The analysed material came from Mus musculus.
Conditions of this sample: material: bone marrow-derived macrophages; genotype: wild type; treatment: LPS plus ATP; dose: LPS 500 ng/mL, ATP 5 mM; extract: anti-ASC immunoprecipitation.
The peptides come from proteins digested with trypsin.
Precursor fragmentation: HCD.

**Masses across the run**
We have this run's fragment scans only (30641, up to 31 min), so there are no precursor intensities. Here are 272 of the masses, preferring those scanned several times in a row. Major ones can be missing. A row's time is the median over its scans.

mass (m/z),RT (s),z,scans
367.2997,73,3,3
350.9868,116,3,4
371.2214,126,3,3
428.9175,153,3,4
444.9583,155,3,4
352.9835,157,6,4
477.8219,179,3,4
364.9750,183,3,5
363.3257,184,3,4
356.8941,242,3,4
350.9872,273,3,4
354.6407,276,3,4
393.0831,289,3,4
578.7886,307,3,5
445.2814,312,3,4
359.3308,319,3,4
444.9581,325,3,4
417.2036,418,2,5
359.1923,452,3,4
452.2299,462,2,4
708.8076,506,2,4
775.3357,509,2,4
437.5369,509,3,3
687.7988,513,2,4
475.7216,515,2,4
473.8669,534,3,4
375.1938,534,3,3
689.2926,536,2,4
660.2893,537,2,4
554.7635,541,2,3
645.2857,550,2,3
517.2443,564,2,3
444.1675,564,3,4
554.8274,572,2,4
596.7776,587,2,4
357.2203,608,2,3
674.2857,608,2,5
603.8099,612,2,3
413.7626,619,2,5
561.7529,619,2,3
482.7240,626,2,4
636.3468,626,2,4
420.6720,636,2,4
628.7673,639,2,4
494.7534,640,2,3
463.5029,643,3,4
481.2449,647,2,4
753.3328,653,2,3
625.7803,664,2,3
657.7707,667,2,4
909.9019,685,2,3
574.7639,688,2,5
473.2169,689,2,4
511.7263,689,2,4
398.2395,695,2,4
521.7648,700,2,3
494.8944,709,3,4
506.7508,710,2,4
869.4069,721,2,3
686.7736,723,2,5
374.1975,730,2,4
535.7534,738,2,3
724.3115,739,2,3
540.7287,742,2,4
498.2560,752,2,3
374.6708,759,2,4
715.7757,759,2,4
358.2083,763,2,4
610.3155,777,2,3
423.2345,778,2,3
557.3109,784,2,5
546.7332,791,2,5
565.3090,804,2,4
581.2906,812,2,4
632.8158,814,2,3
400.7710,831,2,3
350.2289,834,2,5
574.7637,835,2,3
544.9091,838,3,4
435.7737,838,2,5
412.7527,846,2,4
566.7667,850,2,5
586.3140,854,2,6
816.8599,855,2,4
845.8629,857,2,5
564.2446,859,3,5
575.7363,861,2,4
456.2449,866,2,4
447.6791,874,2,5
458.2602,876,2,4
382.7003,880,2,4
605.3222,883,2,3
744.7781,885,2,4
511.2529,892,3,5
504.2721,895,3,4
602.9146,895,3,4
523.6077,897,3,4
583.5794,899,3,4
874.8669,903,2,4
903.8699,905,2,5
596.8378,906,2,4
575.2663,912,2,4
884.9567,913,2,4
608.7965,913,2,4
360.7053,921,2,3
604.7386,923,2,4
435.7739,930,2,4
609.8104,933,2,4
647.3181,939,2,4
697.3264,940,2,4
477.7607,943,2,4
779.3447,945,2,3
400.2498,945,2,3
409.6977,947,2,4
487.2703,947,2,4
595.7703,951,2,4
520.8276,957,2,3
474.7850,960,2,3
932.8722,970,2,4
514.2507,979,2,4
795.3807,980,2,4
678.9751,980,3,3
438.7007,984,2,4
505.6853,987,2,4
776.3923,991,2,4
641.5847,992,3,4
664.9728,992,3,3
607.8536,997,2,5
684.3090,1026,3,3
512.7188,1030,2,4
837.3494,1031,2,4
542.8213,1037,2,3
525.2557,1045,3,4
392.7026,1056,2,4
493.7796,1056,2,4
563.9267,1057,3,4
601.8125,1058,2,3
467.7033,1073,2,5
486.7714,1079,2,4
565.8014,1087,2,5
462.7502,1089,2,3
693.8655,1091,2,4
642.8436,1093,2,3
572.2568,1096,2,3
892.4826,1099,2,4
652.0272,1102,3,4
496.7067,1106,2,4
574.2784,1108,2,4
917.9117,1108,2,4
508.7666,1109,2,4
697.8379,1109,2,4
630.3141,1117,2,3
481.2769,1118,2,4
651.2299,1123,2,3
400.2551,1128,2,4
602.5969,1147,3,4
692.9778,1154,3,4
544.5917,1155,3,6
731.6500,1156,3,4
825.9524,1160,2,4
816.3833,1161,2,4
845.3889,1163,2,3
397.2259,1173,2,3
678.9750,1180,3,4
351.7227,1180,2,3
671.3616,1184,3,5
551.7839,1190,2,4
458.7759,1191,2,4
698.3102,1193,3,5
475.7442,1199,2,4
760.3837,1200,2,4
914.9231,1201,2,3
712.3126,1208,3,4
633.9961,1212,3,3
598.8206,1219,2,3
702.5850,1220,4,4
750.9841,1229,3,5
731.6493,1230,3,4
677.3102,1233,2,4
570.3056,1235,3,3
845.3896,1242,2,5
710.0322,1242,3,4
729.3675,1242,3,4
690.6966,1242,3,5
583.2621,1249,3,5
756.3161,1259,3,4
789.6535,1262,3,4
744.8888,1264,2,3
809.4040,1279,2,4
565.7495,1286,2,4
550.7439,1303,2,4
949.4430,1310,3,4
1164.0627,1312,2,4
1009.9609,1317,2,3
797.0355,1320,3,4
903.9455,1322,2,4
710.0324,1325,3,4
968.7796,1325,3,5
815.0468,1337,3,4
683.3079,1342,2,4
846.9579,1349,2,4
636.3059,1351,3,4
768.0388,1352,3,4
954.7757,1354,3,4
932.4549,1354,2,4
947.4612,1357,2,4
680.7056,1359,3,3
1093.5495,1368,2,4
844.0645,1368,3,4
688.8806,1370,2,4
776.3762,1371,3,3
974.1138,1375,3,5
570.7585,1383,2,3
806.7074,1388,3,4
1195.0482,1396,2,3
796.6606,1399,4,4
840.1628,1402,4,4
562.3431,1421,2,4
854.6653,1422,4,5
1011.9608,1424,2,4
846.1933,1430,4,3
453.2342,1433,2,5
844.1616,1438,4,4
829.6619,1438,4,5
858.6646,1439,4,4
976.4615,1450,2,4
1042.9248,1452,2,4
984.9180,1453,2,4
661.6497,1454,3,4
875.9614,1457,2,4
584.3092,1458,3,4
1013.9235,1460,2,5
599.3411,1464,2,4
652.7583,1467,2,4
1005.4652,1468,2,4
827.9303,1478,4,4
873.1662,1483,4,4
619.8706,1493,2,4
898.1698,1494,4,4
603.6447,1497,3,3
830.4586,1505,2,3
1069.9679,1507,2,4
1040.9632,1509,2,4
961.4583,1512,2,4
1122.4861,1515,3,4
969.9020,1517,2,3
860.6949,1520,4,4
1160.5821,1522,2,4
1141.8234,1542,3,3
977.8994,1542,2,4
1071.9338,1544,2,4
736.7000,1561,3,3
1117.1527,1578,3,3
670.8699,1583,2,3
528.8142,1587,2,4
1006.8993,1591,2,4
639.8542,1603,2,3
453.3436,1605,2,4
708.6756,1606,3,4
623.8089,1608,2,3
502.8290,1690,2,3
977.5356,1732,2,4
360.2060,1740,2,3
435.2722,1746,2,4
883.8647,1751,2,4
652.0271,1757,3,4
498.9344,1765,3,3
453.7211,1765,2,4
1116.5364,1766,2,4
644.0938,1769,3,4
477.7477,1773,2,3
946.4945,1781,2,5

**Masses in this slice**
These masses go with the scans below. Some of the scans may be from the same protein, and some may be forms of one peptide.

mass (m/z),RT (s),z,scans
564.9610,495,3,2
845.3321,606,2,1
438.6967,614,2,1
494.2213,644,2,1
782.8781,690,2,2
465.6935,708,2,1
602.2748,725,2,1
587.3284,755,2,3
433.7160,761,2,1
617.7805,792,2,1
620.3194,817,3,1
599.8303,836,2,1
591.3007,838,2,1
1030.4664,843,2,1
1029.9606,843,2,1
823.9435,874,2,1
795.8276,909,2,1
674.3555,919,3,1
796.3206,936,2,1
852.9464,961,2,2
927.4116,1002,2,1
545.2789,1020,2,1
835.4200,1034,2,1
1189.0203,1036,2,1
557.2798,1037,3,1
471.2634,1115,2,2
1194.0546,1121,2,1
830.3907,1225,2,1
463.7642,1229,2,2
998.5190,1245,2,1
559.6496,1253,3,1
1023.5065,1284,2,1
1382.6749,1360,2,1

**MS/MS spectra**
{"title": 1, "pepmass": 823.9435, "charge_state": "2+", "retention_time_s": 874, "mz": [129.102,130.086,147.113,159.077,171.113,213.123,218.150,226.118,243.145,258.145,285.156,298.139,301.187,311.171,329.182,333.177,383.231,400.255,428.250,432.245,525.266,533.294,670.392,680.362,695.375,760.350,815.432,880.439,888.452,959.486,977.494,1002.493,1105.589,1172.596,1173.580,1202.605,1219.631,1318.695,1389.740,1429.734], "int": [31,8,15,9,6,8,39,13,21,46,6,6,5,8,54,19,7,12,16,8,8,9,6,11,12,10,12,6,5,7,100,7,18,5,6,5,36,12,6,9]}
Likeliest peptide: TGVAVNKPAEFTVDAK
P(correct): 0.99
From: Filamin-A (Flna, Q8BTM8)
Peak annotations:
147.113 → y1+
218.150 → y2+
333.177 → y3+
432.245 → y4+
533.294 → y5+
680.362 → y6+
880.439 → y8+
977.494 → y9+
1105.589 → y10+
1219.631 → y11+
1318.695 → y12+
1389.740 → y13+
695.375 → y13++
159.077 → b2+
258.145 → b3+
329.182 → b4+
428.250 → b5+
670.392 → b7+
1429.734 → b14+
129.102 → y1-H2O+
130.086 → y1-NH3+
959.486 → y9-H2O+
1202.605 → y11-NH3+
311.171 → b4-H2O+
525.266 → b6-NH3+
301.187 → a4+
400.255 → a5+
815.432 → p-NH3++
171.113 → int(VA)
243.145 → int(NK)
285.156 → int(AVN)
298.139 → int(PAE)

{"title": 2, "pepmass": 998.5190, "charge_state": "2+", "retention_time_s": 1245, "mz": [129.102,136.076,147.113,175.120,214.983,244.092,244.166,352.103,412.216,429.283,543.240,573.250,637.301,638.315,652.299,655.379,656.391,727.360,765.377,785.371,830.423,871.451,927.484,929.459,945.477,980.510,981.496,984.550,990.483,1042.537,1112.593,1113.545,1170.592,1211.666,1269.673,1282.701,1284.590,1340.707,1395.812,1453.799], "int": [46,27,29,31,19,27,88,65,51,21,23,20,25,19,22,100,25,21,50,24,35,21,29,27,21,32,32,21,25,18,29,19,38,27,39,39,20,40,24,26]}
Likeliest peptide: no peptide assigned

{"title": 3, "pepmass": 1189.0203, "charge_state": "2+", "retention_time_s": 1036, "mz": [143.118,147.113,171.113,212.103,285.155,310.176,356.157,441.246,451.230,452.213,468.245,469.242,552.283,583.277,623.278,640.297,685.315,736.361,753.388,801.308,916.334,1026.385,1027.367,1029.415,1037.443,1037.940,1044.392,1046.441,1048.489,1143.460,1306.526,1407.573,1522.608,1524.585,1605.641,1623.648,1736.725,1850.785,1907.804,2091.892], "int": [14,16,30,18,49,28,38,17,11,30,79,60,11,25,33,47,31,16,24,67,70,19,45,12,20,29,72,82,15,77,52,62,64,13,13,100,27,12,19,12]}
Likeliest peptide: VANPSGNLTDTYVQDC[+58.0055]GDGTYK isolated at M+1
P(correct): 0.90
From: Filamin-A (Flna, Q8BTM8)
Peak annotations:
147.113 → y1+
310.176 → y2+
468.245 → y4+
583.277 → y5+
801.308 → y7+
916.334 → y8+
1044.392 → y9+
1143.460 → y10+
1306.526 → y11+
1407.573 → y12+
1522.608 → y13+
1623.648 → y14+
1850.785 → y16+
1907.804 → y17+
2091.892 → y19+
1046.441 → y19++
171.113 → b2+
285.155 → b3+
469.242 → b5+
753.388 → b8+
1026.385 → y9-H2O+
1027.367 → y9-NH3+
1605.641 → y14-H2O+
1037.443 → y19-H2O++
1037.940 → y19-NH3++
451.230 → b5-H2O+
452.213 → b5-NH3+
623.278 → b7-NH3+
736.361 → b8-NH3+
143.118 → a2+
441.246 → a5+
212.103 → int(NP)
356.157 → int(NPSG)

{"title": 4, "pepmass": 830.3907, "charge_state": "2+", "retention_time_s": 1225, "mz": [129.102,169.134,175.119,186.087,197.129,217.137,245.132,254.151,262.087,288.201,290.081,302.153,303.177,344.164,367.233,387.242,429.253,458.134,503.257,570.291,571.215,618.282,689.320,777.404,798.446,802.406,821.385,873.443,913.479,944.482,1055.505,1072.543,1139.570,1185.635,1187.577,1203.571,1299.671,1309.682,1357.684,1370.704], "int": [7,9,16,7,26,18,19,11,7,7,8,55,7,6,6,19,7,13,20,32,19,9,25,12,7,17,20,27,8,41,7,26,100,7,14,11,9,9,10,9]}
Likeliest peptide: QC[+58.0055]ANLQAAIADAEQR
P(correct): 0.90
From: Keratin, type II cytoskeletal 6A (KRT6A, P02538, Homo sapiens) (or a close relative), a common contaminant
Peak annotations:
175.119 → y1+
303.177 → y2+
503.257 → y4+
618.282 → y5+
689.320 → y6+
802.406 → y7+
873.443 → y8+
944.482 → y9+
1072.543 → y10+
1185.635 → y11+
1299.671 → y12+
1370.704 → y13+
290.081 → b2+
1055.505 → y10-NH3+
458.134 → b4-NH3+
571.215 → b5-NH3+
262.087 → a2+
821.385 → p-H2O++
186.087 → int(AN)

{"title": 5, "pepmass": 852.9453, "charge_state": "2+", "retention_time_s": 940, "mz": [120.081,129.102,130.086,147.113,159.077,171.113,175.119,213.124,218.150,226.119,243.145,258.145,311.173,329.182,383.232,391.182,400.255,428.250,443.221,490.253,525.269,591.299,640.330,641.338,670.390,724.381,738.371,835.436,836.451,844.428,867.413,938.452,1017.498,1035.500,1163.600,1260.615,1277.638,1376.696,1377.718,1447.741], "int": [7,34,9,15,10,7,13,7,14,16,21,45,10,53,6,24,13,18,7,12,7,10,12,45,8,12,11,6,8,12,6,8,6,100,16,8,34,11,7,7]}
Likeliest peptide: unknown

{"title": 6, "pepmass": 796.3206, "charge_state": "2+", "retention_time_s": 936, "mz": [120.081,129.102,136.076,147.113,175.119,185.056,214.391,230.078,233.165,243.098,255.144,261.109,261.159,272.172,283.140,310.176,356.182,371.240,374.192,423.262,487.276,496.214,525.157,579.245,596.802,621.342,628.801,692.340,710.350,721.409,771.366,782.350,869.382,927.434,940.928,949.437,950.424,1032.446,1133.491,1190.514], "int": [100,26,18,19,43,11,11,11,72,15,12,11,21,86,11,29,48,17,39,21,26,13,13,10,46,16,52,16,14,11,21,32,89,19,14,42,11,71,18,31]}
Likeliest peptide: DNGN[+0.9840]GTYSC[+58.0055]SYVPR
P(correct): 0.65
Close rivals: DN[+0.9840]GNGTYSC[+58.0055]SYVPR - 0.20
The fragments leave the site open.
From: Filamin-A (Flna, Q8BTM8)
Peak annotations under the best match:
175.119 → y1+
272.172 → y2+
371.240 → y3+
621.342 → y5+
782.350 → y6+
869.382 → y7+
1032.446 → y8+
1133.491 → y9+
1190.514 → y10+
230.078 → b2+
255.144 → y2-NH3+
136.076 → Y immonium

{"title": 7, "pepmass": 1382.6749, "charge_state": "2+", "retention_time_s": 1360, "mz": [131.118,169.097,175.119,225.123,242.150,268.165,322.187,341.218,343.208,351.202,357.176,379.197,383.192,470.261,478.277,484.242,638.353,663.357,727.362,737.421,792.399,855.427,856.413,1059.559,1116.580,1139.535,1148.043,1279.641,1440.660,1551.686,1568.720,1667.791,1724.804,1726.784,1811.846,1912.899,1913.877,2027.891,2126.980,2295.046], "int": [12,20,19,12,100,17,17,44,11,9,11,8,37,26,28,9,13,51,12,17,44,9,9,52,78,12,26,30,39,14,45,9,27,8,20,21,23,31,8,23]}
Likeliest peptide: LQVEPAVDTSGVQC[+58.0055]YGPGIEGQGVFR
P(correct): 0.90
From: Filamin-A (Flna, Q8BTM8)
Peak annotations:
175.119 → y1+
322.187 → y2+
478.277 → y4+
663.357 → y6+
792.399 → y7+
1059.559 → y10+
1116.580 → y11+
1279.641 → y12+
1440.660 → y13+
1568.720 → y14+
1667.791 → y15+
1724.804 → y16+
1811.846 → y17+
1912.899 → y18+
2126.980 → y20+
1148.043 → y22++
242.150 → b2+
341.218 → b3+
470.261 → b4+
638.353 → b6+
737.421 → b7+
1551.686 → y14-NH3+
1139.535 → y22-NH3++
225.123 → b2-NH3+
169.097 → int(PA)
268.165 → int(PAV)
357.176 → int(QVE)
383.192 → int(PAVD)
484.242 → int(PAVDT)

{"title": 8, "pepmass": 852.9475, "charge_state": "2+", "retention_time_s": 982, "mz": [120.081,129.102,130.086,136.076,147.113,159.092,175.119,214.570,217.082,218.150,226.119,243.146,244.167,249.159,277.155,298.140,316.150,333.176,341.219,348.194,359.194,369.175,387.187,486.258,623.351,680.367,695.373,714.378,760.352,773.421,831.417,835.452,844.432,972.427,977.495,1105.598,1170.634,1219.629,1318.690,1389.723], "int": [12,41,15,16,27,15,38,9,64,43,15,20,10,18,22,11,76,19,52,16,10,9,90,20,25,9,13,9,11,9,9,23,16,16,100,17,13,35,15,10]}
Likeliest peptide: none found

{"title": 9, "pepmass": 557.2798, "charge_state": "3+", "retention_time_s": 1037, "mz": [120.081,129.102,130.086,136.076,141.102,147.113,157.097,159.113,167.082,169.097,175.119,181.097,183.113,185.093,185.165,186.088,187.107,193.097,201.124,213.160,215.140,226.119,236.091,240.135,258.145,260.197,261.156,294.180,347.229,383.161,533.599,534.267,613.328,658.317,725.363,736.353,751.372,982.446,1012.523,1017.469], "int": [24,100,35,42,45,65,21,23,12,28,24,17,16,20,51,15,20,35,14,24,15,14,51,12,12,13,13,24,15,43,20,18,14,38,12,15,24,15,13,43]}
Likeliest peptide: APSVANIGSHC[+58.0055]DLSLK
P(correct): 0.90
From: Filamin-A (Flna, Q8BTM8)
Peak annotations:
147.113 → y1+
260.197 → y2+
347.229 → y3+
736.353 → y6+
1017.469 → y9+
658.317 → y12++
751.372 → y14++
533.599 → y15+++
169.097 → b2+
129.102 → y1-H2O+
130.086 → y1-NH3+
141.102 → a2+
240.135 → int(SVA-H2O)
258.145 → int(SVA)

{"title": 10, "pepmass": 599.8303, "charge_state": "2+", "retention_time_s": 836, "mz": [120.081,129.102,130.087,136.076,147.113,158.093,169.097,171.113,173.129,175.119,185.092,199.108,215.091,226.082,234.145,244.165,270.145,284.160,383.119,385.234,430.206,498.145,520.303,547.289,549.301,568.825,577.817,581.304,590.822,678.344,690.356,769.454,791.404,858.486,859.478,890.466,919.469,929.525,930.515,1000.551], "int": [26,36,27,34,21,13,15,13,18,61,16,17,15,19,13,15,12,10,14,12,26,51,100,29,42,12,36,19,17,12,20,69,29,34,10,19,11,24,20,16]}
Likeliest peptide: TPAASAVNLAGAR
P(correct): 0.70
Close rivals: TPAQQKVDSPK - 0.05
Another sequence also explains some of the peaks.
From: Serine/arginine repetitive matrix protein 2 (Srrm2, Q8BTI8), if the peptide is right
Peak annotations under the best match:
175.119 → y1+
858.486 → y9+
929.525 → y10+
1000.551 → y11+
549.301 → y12++
199.108 → b2+
270.145 → b3+
158.093 → y1-NH3+
171.113 → a2+
590.822 → p-H2O++

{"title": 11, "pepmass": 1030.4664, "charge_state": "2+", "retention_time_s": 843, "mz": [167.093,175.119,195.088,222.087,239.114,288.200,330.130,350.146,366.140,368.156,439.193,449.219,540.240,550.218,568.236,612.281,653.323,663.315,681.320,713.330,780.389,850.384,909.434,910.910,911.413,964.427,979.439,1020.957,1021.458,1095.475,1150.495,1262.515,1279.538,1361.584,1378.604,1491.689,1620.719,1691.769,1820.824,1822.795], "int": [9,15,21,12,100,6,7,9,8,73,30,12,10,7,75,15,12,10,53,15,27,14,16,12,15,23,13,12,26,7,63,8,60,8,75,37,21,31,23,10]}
Likeliest peptide: THEAEIVEGENHTYC[+58.0055]IR isolated at M+1
P(correct): 0.90
From: Filamin-A (Flna, Q8BTM8)
Peak annotations:
175.119 → y1+
288.200 → y2+
449.219 → y3+
612.281 → y4+
713.330 → y5+
850.384 → y6+
964.427 → y7+
1150.495 → y9+
1279.538 → y10+
1378.604 → y11+
1491.689 → y12+
1620.719 → y13+
1691.769 → y14+
1820.824 → y15+
910.910 → y15++
979.439 → y16++
239.114 → b2+
368.156 → b3+
439.193 → b4+
568.236 → b5+
681.320 → b6+
780.389 → b7+
909.434 → b8+
1262.515 → y10-NH3+
1361.584 → y11-NH3+
350.146 → b3-H2O+
663.315 → b6-H2O+
540.240 → a5+
653.323 → a6+
1020.957 → p-H2O++
1021.458 → p-NH3++
330.130 → int(EAE)
911.413 → y15++ isotope

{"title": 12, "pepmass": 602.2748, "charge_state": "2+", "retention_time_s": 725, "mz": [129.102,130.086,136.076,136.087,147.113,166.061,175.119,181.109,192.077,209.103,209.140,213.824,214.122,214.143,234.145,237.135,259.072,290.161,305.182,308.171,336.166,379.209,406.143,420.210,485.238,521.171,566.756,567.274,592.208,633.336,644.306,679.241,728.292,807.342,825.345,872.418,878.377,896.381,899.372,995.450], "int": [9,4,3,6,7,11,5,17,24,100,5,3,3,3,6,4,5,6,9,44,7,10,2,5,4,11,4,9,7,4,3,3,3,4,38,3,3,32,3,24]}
Likeliest peptide: AHVAPC[+58.0055]FDASK
P(correct): 0.90
From: Filamin-A (Flna, Q8BTM8)
Peak annotations:
147.113 → y1+
234.145 → y2+
305.182 → y3+
420.210 → y4+
567.274 → y5+
728.292 → y6+
825.345 → y7+
896.381 → y8+
995.450 → y9+
566.756 → y10++
209.103 → b2+
308.171 → b3+
379.209 → b4+
899.372 → b8+
129.102 → y1-H2O+
130.086 → y1-NH3+
878.377 → y8-H2O+
290.161 → b3-H2O+
181.109 → a2+
209.140 → int(HV-CO)
237.135 → int(HV)
259.072 → int(PC[+58.0055])
406.143 → int(PC[+58.0055]F)
521.171 → int(PC[+58.0055]FD)
592.208 → int(PC[+58.0055]FDA)
679.241 → int(PC[+58.0055]FDAS)

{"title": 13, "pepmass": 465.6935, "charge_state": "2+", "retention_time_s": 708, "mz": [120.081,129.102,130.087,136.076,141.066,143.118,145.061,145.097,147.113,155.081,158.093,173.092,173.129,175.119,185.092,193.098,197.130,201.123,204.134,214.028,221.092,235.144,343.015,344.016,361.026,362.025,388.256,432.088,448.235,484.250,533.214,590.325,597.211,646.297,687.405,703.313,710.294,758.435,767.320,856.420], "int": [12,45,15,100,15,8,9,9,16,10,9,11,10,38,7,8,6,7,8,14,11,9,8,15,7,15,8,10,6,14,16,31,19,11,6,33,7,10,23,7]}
Likeliest peptide: YGLNM[+15.9949]C[+58.0055]R
P(correct): 0.90
From: Small ribosomal subunit protein uS14 (Rps29, P62274)
Peak annotations:
175.119 → y1+
597.211 → y4+
710.294 → y5+
767.320 → y6+
221.092 → b2+
158.093 → y1-NH3+
533.214 → y4-CH4SO+
646.297 → y5-CH4SO+
193.098 → a2+
136.076 → Y immonium

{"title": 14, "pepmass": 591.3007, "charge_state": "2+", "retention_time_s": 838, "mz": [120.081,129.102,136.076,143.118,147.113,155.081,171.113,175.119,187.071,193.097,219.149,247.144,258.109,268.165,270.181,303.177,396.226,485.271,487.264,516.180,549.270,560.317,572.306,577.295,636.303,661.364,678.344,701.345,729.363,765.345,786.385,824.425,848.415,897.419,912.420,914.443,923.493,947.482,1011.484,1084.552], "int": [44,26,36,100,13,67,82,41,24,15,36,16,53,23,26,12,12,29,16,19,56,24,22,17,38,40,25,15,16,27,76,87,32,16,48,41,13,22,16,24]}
Likeliest peptide: PGLQGGNAGSPAR
P(correct): 0.90
From: Filamin-A (Flna, Q8BTM8)
Peak annotations:
175.119 → y1+
487.264 → y5+
729.363 → y8+
786.385 → y9+
914.443 → y10+
1084.552 → y12+
155.081 → b2+
268.165 → b3+
396.226 → b4+
897.419 → y10-NH3+

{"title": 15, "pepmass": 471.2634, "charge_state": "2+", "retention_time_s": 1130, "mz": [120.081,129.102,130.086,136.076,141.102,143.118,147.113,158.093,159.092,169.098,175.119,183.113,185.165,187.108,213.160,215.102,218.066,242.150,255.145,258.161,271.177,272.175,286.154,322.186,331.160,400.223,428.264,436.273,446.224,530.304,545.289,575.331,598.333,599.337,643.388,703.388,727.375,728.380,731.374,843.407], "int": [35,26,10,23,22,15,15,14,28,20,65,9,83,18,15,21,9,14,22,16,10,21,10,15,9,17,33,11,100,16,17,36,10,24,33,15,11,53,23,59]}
Likeliest peptide: RQEKAGPR
P(correct): 0.55
Close rivals: RTAAGAAAPR - 0.05
Another sequence also explains some of the peaks.
Peak annotations under the best match:
175.119 → y1+
272.175 → y2+
400.223 → y4+
158.093 → y1-NH3+
255.145 → y2-NH3+

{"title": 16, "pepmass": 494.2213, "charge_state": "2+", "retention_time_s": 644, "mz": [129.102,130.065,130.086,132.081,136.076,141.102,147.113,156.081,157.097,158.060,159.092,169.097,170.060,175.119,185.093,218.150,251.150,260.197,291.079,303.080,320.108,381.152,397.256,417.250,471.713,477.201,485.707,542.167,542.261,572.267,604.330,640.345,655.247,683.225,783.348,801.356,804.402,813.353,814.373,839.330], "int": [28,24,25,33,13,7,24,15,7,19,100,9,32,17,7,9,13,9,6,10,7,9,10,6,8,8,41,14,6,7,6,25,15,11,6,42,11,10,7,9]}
Likeliest peptide: WC[+58.0055]NEHLK
P(correct): 0.90
From: Filamin-A (Flna, Q8BTM8) (or a close relative)
Peak annotations:
147.113 → y1+
260.197 → y2+
397.256 → y3+
640.345 → y5+
801.356 → y6+
129.102 → y1-H2O+
130.086 → y1-NH3+
783.348 → y6-H2O+
320.108 → a2+
485.707 → p-NH3++
251.150 → int(HL)
381.152 → int(NEH)
542.167 → int(C[+58.0055]NEH)
159.092 → W immonium

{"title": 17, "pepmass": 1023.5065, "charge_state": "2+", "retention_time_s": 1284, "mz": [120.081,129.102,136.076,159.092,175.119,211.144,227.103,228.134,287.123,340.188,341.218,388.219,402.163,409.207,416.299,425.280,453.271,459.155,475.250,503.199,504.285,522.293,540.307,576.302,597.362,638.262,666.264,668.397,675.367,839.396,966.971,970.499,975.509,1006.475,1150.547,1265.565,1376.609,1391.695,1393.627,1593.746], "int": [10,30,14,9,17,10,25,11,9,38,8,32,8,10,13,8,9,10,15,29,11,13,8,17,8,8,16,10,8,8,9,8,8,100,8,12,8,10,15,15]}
Likeliest peptide: IPEISIQDM[+15.9949]T[+27.9949]AQVTSPSGK
P(correct): 0.85
From: Filamin-A (Flna, Q8BTM8)
Peak annotations:
388.219 → y4+
475.250 → y5+
576.302 → y6+
675.367 → y7+
1150.547 → y11+
1265.565 → y12+
1393.627 → y13+
1593.746 → y15+
966.971 → y18++
211.144 → b2+
340.188 → b3+
453.271 → b4+
540.307 → b5+
129.102 → y1-H2O+
1376.609 → y13-NH3+
522.293 → b5-H2O+

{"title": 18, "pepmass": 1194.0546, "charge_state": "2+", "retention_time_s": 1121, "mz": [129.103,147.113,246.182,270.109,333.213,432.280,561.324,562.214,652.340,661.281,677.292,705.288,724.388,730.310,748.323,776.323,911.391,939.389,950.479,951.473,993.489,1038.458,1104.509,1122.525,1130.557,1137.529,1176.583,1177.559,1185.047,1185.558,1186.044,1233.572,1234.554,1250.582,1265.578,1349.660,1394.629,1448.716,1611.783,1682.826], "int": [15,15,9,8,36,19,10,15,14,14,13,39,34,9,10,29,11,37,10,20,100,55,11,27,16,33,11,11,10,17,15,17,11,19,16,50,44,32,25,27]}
Likeliest peptide: KDGSC[+58.0055]GVAYVVQEPGDYEVSVK
P(correct): 0.90
From: Filamin-A (Flna, Q8BTM8)
Peak annotations:
147.113 → y1+
246.182 → y2+
333.213 → y3+
432.280 → y4+
561.324 → y5+
724.388 → y6+
993.489 → y9+
1122.525 → y10+
1250.582 → y11+
1349.660 → y12+
1448.716 → y13+
1611.783 → y14+
1682.826 → y15+
705.288 → b7+
776.323 → b8+
939.389 → b9+
1038.458 → b10+
1137.529 → b11+
1265.578 → b12+
1394.629 → b13+
129.103 → y1-H2O+
1104.509 → y10-H2O+
1233.572 → y11-NH3+
677.292 → a7+
911.391 → a9+
1185.047 → p-H2O++
1185.558 → p-NH3++
270.109 → int(PGD)
562.214 → int(PGDYE)
661.281 → int(PGDYEV)

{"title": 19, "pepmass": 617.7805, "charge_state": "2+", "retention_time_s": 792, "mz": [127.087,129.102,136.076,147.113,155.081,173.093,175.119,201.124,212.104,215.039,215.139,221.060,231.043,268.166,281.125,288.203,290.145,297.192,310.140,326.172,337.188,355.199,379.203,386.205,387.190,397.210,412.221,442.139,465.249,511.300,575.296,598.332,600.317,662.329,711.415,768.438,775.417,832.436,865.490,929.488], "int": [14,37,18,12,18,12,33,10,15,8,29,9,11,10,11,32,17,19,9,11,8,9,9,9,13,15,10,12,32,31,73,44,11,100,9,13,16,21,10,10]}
Likeliest peptide: C[+58.0055]SGPGLSPGM[+15.9949]VR
P(correct): 0.90
From: Filamin-A (Flna, Q8BTM8)
Peak annotations:
175.119 → y1+
575.296 → y5+
662.329 → y6+
775.417 → y7+
832.436 → y8+
929.488 → y9+
465.249 → y9++
511.300 → y5-CH4SO+
598.332 → y6-CH4SO+
711.415 → y7-CH4SO+
379.203 → y7-H2O++
768.438 → y8-CH4SO+
865.490 → y9-CH4SO+
231.043 → b2-H2O+
442.139 → b5-H2O+
221.060 → a2+
127.087 → int(GP-CO)
155.081 → int(GP)
201.124 → int(LS)
212.104 → int(GPG)
268.166 → int(PGL)
355.199 → int(PGLS)

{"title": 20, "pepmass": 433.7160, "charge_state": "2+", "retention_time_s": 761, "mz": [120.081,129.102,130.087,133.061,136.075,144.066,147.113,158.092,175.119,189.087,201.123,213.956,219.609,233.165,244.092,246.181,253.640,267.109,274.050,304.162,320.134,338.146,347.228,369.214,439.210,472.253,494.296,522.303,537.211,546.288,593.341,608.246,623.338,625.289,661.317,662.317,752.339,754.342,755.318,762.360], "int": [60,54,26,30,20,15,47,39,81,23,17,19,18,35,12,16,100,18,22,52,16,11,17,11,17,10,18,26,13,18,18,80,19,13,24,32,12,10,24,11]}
Likeliest peptide: DQEFTVK
P(correct): 0.85
From: Filamin-A (Flna, Q8BTM8)
Peak annotations:
147.113 → y1+
246.181 → y2+
347.228 → y3+
494.296 → y4+
623.338 → y5+
244.092 → b2+
129.102 → y1-H2O+
130.087 → y1-NH3+
120.081 → F immonium

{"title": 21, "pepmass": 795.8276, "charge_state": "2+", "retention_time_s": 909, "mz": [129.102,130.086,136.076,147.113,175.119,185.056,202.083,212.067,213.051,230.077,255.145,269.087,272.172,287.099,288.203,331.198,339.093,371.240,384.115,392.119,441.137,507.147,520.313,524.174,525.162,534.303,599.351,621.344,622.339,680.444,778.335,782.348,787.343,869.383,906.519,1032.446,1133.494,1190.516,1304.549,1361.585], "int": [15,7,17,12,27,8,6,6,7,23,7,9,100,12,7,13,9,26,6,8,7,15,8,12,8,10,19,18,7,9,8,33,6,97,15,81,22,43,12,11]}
Likeliest peptide: DNGNGTYSC[+58.0055]SYVPR
P(correct): 0.90
From: Filamin-A (Flna, Q8BTM8)
Peak annotations:
175.119 → y1+
272.172 → y2+
371.240 → y3+
534.303 → y4+
782.348 → y6+
869.383 → y7+
1032.446 → y8+
1133.494 → y9+
1190.516 → y10+
1304.549 → y11+
1361.585 → y12+
230.077 → b2+
287.099 → b3+
255.145 → y2-NH3+
212.067 → b2-H2O+
213.051 → b2-NH3+
269.087 → b3-H2O+
384.115 → b4-NH3+
441.137 → b5-NH3+
202.083 → a2+
136.076 → Y immonium

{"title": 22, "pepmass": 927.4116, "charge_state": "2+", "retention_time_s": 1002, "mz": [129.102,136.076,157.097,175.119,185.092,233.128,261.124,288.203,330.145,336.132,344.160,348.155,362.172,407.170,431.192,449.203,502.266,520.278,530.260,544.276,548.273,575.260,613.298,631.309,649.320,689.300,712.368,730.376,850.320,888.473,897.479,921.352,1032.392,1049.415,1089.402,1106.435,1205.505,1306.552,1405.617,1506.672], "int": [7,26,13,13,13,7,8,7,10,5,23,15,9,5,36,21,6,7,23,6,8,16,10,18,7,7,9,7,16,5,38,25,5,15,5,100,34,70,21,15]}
Likeliest peptide: SPYTVTVGQAC[+58.0055]NPAAC[+58.0055]R
P(correct): 0.90
From: Filamin-A (Flna, Q8BTM8)
Peak annotations:
175.119 → y1+
336.132 → y2+
407.170 → y3+
575.260 → y5+
689.300 → y6+
850.320 → y7+
921.352 → y8+
1049.415 → y9+
1106.435 → y10+
1205.505 → y11+
1306.552 → y12+
1405.617 → y13+
1506.672 → y14+
185.092 → b2+
348.155 → b3+
449.203 → b4+
548.273 → b5+
649.320 → b6+
1032.392 → y9-NH3+
1089.402 → y10-NH3+
330.145 → b3-H2O+
431.192 → b4-H2O+
530.260 → b5-H2O+
631.309 → b6-H2O+
730.376 → b7-H2O+
157.097 → a2+
520.278 → a5+
233.128 → int(PY-CO)
261.124 → int(PY)
344.160 → int(PYT-H2O)
362.172 → int(PYT)
136.076 → Y immonium

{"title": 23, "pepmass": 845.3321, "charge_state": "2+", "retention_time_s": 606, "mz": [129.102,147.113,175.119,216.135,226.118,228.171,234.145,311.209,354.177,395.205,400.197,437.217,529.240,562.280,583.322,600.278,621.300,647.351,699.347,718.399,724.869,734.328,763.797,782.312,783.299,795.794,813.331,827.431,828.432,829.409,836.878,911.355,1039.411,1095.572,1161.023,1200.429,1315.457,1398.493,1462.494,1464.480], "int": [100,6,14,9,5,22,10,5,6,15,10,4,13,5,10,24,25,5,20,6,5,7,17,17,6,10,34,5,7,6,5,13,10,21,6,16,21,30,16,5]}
Likeliest peptide: VKM[+15.9949]DC[+58.0055]QEC[+58.0055]PEGYR
P(correct): 0.90
From: Filamin-A (Flna, Q8BTM8)
Peak annotations:
175.119 → y1+
395.205 → y3+
621.300 → y5+
782.312 → y6+
911.355 → y7+
1039.411 → y8+
1200.429 → y9+
1315.457 → y10+
1462.494 → y11+
795.794 → y12++
228.171 → b2+
1398.493 → y11-CH4SO+
763.797 → y12-CH4SO++
311.209 → b3-CH4SO+
813.331 → p-CH4SO++

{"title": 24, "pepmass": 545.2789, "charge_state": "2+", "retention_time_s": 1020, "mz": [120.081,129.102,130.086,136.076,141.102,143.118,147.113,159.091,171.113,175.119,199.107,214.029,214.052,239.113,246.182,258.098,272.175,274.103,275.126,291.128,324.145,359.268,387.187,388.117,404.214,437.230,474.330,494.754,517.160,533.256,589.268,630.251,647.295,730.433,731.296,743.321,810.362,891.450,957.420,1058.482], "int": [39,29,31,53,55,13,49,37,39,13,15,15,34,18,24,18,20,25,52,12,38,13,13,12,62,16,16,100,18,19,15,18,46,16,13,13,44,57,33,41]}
Likeliest peptide: TPC[+58.0055]EEILVK
P(correct): 0.90
From: Filamin-A (Flna, Q8BTM8)
Peak annotations:
147.113 → y1+
246.182 → y2+
359.268 → y3+
730.433 → y6+
891.450 → y7+
494.754 → y8++
199.107 → b2+
731.296 → b6+
129.102 → y1-H2O+
130.086 → y1-NH3+
171.113 → a2+
388.117 → int(PC[+58.0055]E)
517.160 → int(PC[+58.0055]EE)

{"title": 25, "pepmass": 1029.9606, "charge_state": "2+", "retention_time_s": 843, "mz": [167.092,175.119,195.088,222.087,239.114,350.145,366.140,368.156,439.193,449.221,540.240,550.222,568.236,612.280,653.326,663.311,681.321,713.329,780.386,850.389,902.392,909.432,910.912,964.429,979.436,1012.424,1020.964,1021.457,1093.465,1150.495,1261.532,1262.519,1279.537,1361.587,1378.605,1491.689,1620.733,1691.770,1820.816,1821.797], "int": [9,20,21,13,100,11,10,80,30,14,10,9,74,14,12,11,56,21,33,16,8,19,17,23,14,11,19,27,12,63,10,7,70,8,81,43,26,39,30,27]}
Likeliest peptide: THEAEIVEGENHTYC[+58.0055]IR
P(correct): 0.90
From: Filamin-A (Flna, Q8BTM8)
Peak annotations:
175.119 → y1+
449.221 → y3+
612.280 → y4+
713.329 → y5+
850.389 → y6+
964.429 → y7+
1093.465 → y8+
1150.495 → y9+
1279.537 → y10+
1378.605 → y11+
1491.689 → y12+
1620.733 → y13+
1691.770 → y14+
1820.816 → y15+
910.912 → y15++
979.436 → y16++
239.114 → b2+
368.156 → b3+
439.193 → b4+
568.236 → b5+
681.321 → b6+
780.386 → b7+
909.432 → b8+
1261.532 → y10-H2O+
1262.519 → y10-NH3+
1361.587 → y11-NH3+
902.392 → y15-NH3++
350.145 → b3-H2O+
550.222 → b5-H2O+
663.311 → b6-H2O+
540.240 → a5+
653.326 → a6+
1020.964 → p-H2O++
1021.457 → p-NH3++

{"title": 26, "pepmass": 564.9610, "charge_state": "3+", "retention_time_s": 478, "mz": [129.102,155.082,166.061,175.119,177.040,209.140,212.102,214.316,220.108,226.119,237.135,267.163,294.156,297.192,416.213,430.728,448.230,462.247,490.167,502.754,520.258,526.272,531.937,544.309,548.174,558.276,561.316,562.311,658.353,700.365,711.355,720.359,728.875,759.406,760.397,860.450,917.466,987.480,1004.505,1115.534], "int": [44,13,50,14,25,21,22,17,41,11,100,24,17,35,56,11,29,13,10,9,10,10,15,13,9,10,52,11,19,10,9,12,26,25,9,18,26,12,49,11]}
Likeliest peptide: no peptide assigned

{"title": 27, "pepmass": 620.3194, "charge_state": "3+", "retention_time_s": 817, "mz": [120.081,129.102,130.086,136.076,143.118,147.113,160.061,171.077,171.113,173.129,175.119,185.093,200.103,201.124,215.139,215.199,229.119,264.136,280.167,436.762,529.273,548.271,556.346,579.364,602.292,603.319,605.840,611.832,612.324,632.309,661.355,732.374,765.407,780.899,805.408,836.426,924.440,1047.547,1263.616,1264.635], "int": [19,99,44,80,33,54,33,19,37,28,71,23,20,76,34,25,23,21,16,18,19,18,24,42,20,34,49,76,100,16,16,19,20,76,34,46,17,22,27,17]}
Likeliest peptide: unidentified

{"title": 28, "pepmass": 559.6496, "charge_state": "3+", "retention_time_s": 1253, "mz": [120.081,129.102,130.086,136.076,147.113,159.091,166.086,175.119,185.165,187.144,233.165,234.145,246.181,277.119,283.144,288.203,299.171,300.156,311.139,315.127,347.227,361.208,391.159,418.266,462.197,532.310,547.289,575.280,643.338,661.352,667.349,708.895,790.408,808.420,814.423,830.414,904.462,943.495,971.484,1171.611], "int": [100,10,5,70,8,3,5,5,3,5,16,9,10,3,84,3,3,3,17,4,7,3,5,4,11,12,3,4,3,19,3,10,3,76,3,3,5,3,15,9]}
Likeliest peptide: FIPRENGIYLIDVK
P(correct): 0.80
From: Filamin-A (Flna, Q8BTM8), if the peptide is right
Peak annotations:
147.113 → y1+
246.181 → y2+
361.208 → y3+
708.895 → y12++
814.423 → b7+
129.102 → y1-H2O+
130.086 → y1-NH3+
233.165 → a2+
667.349 → int(PRENGI)
120.081 → F immonium
136.076 → Y immonium

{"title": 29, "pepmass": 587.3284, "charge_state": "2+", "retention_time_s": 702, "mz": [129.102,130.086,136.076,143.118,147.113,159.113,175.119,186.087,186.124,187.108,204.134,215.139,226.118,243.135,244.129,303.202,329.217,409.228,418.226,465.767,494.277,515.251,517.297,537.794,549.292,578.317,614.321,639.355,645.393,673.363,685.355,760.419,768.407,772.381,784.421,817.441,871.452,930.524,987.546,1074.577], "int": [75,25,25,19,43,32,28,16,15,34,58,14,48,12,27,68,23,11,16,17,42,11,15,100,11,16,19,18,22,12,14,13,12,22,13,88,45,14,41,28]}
Likeliest peptide: VSGLGDKVDVGK
P(correct): 0.99
From: Filamin-A (Flna, Q8BTM8)
Peak annotations:
147.113 → y1+
204.134 → y2+
303.202 → y3+
418.226 → y4+
517.297 → y5+
645.393 → y6+
760.419 → y7+
817.441 → y8+
409.228 → y8++
930.524 → y9+
465.767 → y9++
987.546 → y10+
494.277 → y10++
1074.577 → y11+
537.794 → y11++
187.108 → b2+
244.129 → b3+
871.452 → b9+
129.102 → y1-H2O+
130.086 → y1-NH3+
186.124 → y2-H2O+
226.118 → b3-H2O+
159.113 → a2+
578.317 → p-H2O++

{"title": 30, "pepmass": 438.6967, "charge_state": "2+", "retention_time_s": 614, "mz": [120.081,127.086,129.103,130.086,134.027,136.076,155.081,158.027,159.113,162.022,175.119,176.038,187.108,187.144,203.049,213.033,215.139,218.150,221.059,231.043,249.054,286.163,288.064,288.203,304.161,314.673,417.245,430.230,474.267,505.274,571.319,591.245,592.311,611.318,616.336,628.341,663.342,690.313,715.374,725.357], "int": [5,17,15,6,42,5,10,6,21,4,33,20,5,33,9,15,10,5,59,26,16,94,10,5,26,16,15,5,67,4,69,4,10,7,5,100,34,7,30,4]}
Likeliest peptide: C[+58.0055]SGPGLER
P(correct): 0.90
From: Filamin-A (Flna, Q8BTM8)
Peak annotations:
175.119 → y1+
304.161 → y2+
417.245 → y3+
474.267 → y4+
571.319 → y5+
286.163 → y5++
628.341 → y6+
314.673 → y6++
715.374 → y7+
249.054 → b2+
611.318 → y6-NH3+
231.043 → b2-H2O+
288.064 → b3-H2O+
134.027 → a1+
221.059 → a2+
127.086 → int(GP-CO)
155.081 → int(GP)

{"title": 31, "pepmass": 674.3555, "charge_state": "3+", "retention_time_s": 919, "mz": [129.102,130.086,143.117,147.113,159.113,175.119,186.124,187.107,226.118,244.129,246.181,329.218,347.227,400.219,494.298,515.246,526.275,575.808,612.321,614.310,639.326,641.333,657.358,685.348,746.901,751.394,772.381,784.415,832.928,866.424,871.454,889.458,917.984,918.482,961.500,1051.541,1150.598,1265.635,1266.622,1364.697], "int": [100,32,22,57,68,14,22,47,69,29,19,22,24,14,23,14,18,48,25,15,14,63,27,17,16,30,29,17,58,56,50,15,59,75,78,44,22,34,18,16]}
Compared with scan 29, this peptide measures about 847.40 Da heavier. The peaks in common include scan 29's b2+, b3+, b9+ and y1+. Moved by the same mass, divided by the ion's charge: that scan's y2+ to 1051.541 (y9+ here), y3+ to 1150.598 (y10+ here), y4+ to 1265.635 (y11+ here), y5+ to 1364.697 (y12+ here), y8++ to 832.928 (y15++ here).
Likeliest peptide: VSGLGDKVDVGKDQEFTVK
P(correct): 0.99
From: Filamin-A (Flna, Q8BTM8)
Peak annotations:
147.113 → y1+
246.181 → y2+
347.227 → y3+
494.298 → y4+
751.394 → y6+
866.424 → y7+
1051.541 → y9+
526.275 → y9++
1150.598 → y10+
575.808 → y10++
1265.635 → y11+
1364.697 → y12+
746.901 → y13++
832.928 → y15++
889.458 → y16++
917.984 → y17++
612.321 → y17+++
961.500 → y18++
641.333 → y18+++
187.107 → b2+
244.129 → b3+
657.358 → b7+
871.454 → b9+
129.102 → y1-H2O+
130.086 → y1-NH3+
329.218 → y3-H2O+
226.118 → b3-H2O+
159.113 → a2+
186.124 → int(GK)
400.219 → int(GDKV)
918.482 → y17++ isotope

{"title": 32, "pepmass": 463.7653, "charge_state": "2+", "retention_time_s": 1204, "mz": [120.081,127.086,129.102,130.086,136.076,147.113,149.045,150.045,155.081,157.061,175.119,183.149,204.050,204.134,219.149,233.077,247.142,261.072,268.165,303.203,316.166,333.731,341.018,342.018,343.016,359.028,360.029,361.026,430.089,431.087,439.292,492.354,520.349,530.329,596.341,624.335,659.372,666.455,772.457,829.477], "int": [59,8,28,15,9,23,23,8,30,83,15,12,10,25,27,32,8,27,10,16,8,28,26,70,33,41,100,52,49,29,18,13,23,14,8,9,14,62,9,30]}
Likeliest peptide: PGLEGGIVGK
P(correct): 0.70
Close rivals: PGLEGGLVGK - 0.20
The sequence fits with Ile and with Leu.
From: Filamin-A (Flna, Q8BTM8) (or a close relative)
Peak annotations under the best match:
147.113 → y1+
204.134 → y2+
303.203 → y3+
530.329 → y6+
659.372 → y7+
772.457 → y8+
829.477 → y9+
155.081 → b2+
268.165 → b3+
624.335 → b7+
129.102 → y1-H2O+
130.086 → y1-NH3+
127.086 → a2+
596.341 → a7+

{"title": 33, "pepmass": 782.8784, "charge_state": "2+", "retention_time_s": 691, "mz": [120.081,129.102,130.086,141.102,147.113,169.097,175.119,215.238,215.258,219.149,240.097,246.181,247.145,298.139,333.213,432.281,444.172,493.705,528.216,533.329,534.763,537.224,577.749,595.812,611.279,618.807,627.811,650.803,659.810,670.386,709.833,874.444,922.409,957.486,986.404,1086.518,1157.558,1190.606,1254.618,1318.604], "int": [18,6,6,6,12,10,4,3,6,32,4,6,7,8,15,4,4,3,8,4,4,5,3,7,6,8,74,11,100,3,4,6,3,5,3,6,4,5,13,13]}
Likeliest peptide: FVPAEM[+15.9949]GM[+15.9949]HTVSVK
P(correct): 0.99
From: Filamin-A (Flna, Q8BTM8)
Peak annotations:
147.113 → y1+
246.181 → y2+
333.213 → y3+
432.281 → y4+
533.329 → y5+
670.386 → y6+
874.444 → y8+
611.279 → y11++
1318.604 → y12+
659.810 → y12++
247.145 → b2+
709.833 → b13++
129.102 → y1-H2O+
130.086 → y1-NH3+
957.486 → y9-CH4SO+
1086.518 → y10-CH4SO+
1157.558 → y11-CH4SO+
1254.618 → y12-CH4SO+
627.811 → y12-CH4SO++
650.803 → y12-H2O++
219.149 → a2+
141.102 → int(PA-CO)
169.097 → int(PA)
298.139 → int(PAE)
120.081 → F immonium

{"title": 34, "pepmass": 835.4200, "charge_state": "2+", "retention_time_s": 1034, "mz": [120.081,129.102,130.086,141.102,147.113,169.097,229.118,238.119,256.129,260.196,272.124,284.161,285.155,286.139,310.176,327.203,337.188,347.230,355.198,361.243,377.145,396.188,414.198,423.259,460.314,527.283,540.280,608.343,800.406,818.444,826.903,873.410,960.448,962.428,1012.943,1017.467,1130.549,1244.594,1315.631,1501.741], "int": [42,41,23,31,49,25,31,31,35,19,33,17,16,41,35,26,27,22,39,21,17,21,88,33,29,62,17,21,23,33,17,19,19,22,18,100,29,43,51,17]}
The same neutral mass as scan 9, at another charge and at about the same time. Recurring here: scan 9's b2+, y1+, y2+, y3+ and y9+.
Likeliest peptide: APSVANIGSHC[+58.0055]DLSLK
P(correct): 0.90
From: Filamin-A (Flna, Q8BTM8)
Peak annotations:
147.113 → y1+
260.196 → y2+
347.230 → y3+
460.314 → y4+
873.410 → y7+
960.448 → y8+
1017.467 → y9+
1130.549 → y10+
1244.594 → y11+
1315.631 → y12+
1501.741 → y14+
169.097 → b2+
256.129 → b3+
355.198 → b4+
540.280 → b6+
129.102 → y1-H2O+
130.086 → y1-NH3+
238.119 → b3-H2O+
337.188 → b4-H2O+
141.102 → a2+
327.203 → a4+
826.903 → p-NH3++
229.118 → int(DL)
284.161 → int(PSV)
285.155 → int(VAN)

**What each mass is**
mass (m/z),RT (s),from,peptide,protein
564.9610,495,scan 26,unlabelled,-
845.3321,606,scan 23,VKM[+15.9949]DC[+58.0055]QEC[+58.0055]PEGYR,Flna
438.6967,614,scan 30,C[+58.0055]SGPGLER,Flna
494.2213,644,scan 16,WC[+58.0055]NEHLK,Flna (or a close relative)
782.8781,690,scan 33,FVPAEM[+15.9949]GM[+15.9949]HTVSVK,Flna
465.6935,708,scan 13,YGLNM[+15.9949]C[+58.0055]R,Rps29
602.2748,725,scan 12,AHVAPC[+58.0055]FDASK,Flna
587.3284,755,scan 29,VSGLGDKVDVGK,Flna
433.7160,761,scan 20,DQEFTVK,Flna
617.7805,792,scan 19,C[+58.0055]SGPGLSPGM[+15.9949]VR,Flna
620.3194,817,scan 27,unlabelled,-
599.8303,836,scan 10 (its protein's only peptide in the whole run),TPAASAVNLAGAR (uncertain),"Srrm2, if the peptide is right (rests on one peptide)"
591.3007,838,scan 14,PGLQGGNAGSPAR,Flna
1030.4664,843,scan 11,THEAEIVEGENHTYC[+58.0055]IR isolated at M+1,Flna
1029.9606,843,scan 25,THEAEIVEGENHTYC[+58.0055]IR,Flna
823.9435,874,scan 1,TGVAVNKPAEFTVDAK,Flna
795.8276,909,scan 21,DNGNGTYSC[+58.0055]SYVPR,Flna
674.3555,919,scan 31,VSGLGDKVDVGKDQEFTVK,Flna
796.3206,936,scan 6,DNGN[+0.9840]GTYSC[+58.0055]SYVPR (site uncertain),Flna
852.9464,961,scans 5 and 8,unlabelled,-
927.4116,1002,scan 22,SPYTVTVGQAC[+58.0055]NPAAC[+58.0055]R,Flna
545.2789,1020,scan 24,TPC[+58.0055]EEILVK,Flna
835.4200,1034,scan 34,APSVANIGSHC[+58.0055]DLSLK,Flna
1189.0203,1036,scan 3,VANPSGNLTDTYVQDC[+58.0055]GDGTYK isolated at M+1,Flna
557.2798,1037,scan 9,APSVANIGSHC[+58.0055]DLSLK,Flna
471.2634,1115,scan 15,RQEKAGPR (uncertain),-
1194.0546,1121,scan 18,KDGSC[+58.0055]GVAYVVQEPGDYEVSVK,Flna
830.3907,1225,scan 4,QC[+58.0055]ANLQAAIADAEQR,"KRT6A of Homo sapiens (or a close relative), a contaminant"
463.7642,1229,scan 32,PGLEGGIVGK (I or L uncertain),Flna (or a close relative)
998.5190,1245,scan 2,unlabelled,-
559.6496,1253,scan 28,FIPRENGIYLIDVK (uncertain),"Flna, if the peptide is right"
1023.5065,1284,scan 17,IPEISIQDM[+15.9949]T[+27.9949]AQVTSPSGK,Flna
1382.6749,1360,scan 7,LQVEPAVDTSGVQC[+58.0055]YGPGIEGQGVFR,Flna

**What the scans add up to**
- Scans 1, 3, 6, 7, 9, 11, 12, 14, 16, 17, 18, 19, 20, 21, 22, 23, 24, 25, 29, 30, 31, 32, 33 and 34: 21 peptides of Filamin-A (Flna, Q8BTM8). These scans cover residues 52-58, 468-484, 584-593, 685-700, 725-738, 976-994, 1075-1087, 1152-1162, 1165-1172, 1247-1272, 1297-1318, 1453-1464, 2150-2215, 2289-2310, 2472-2484 and 2599-2607 of its 2647 residues. 2 of the peptides could also come from a close relative. Scan 28 may belong here too.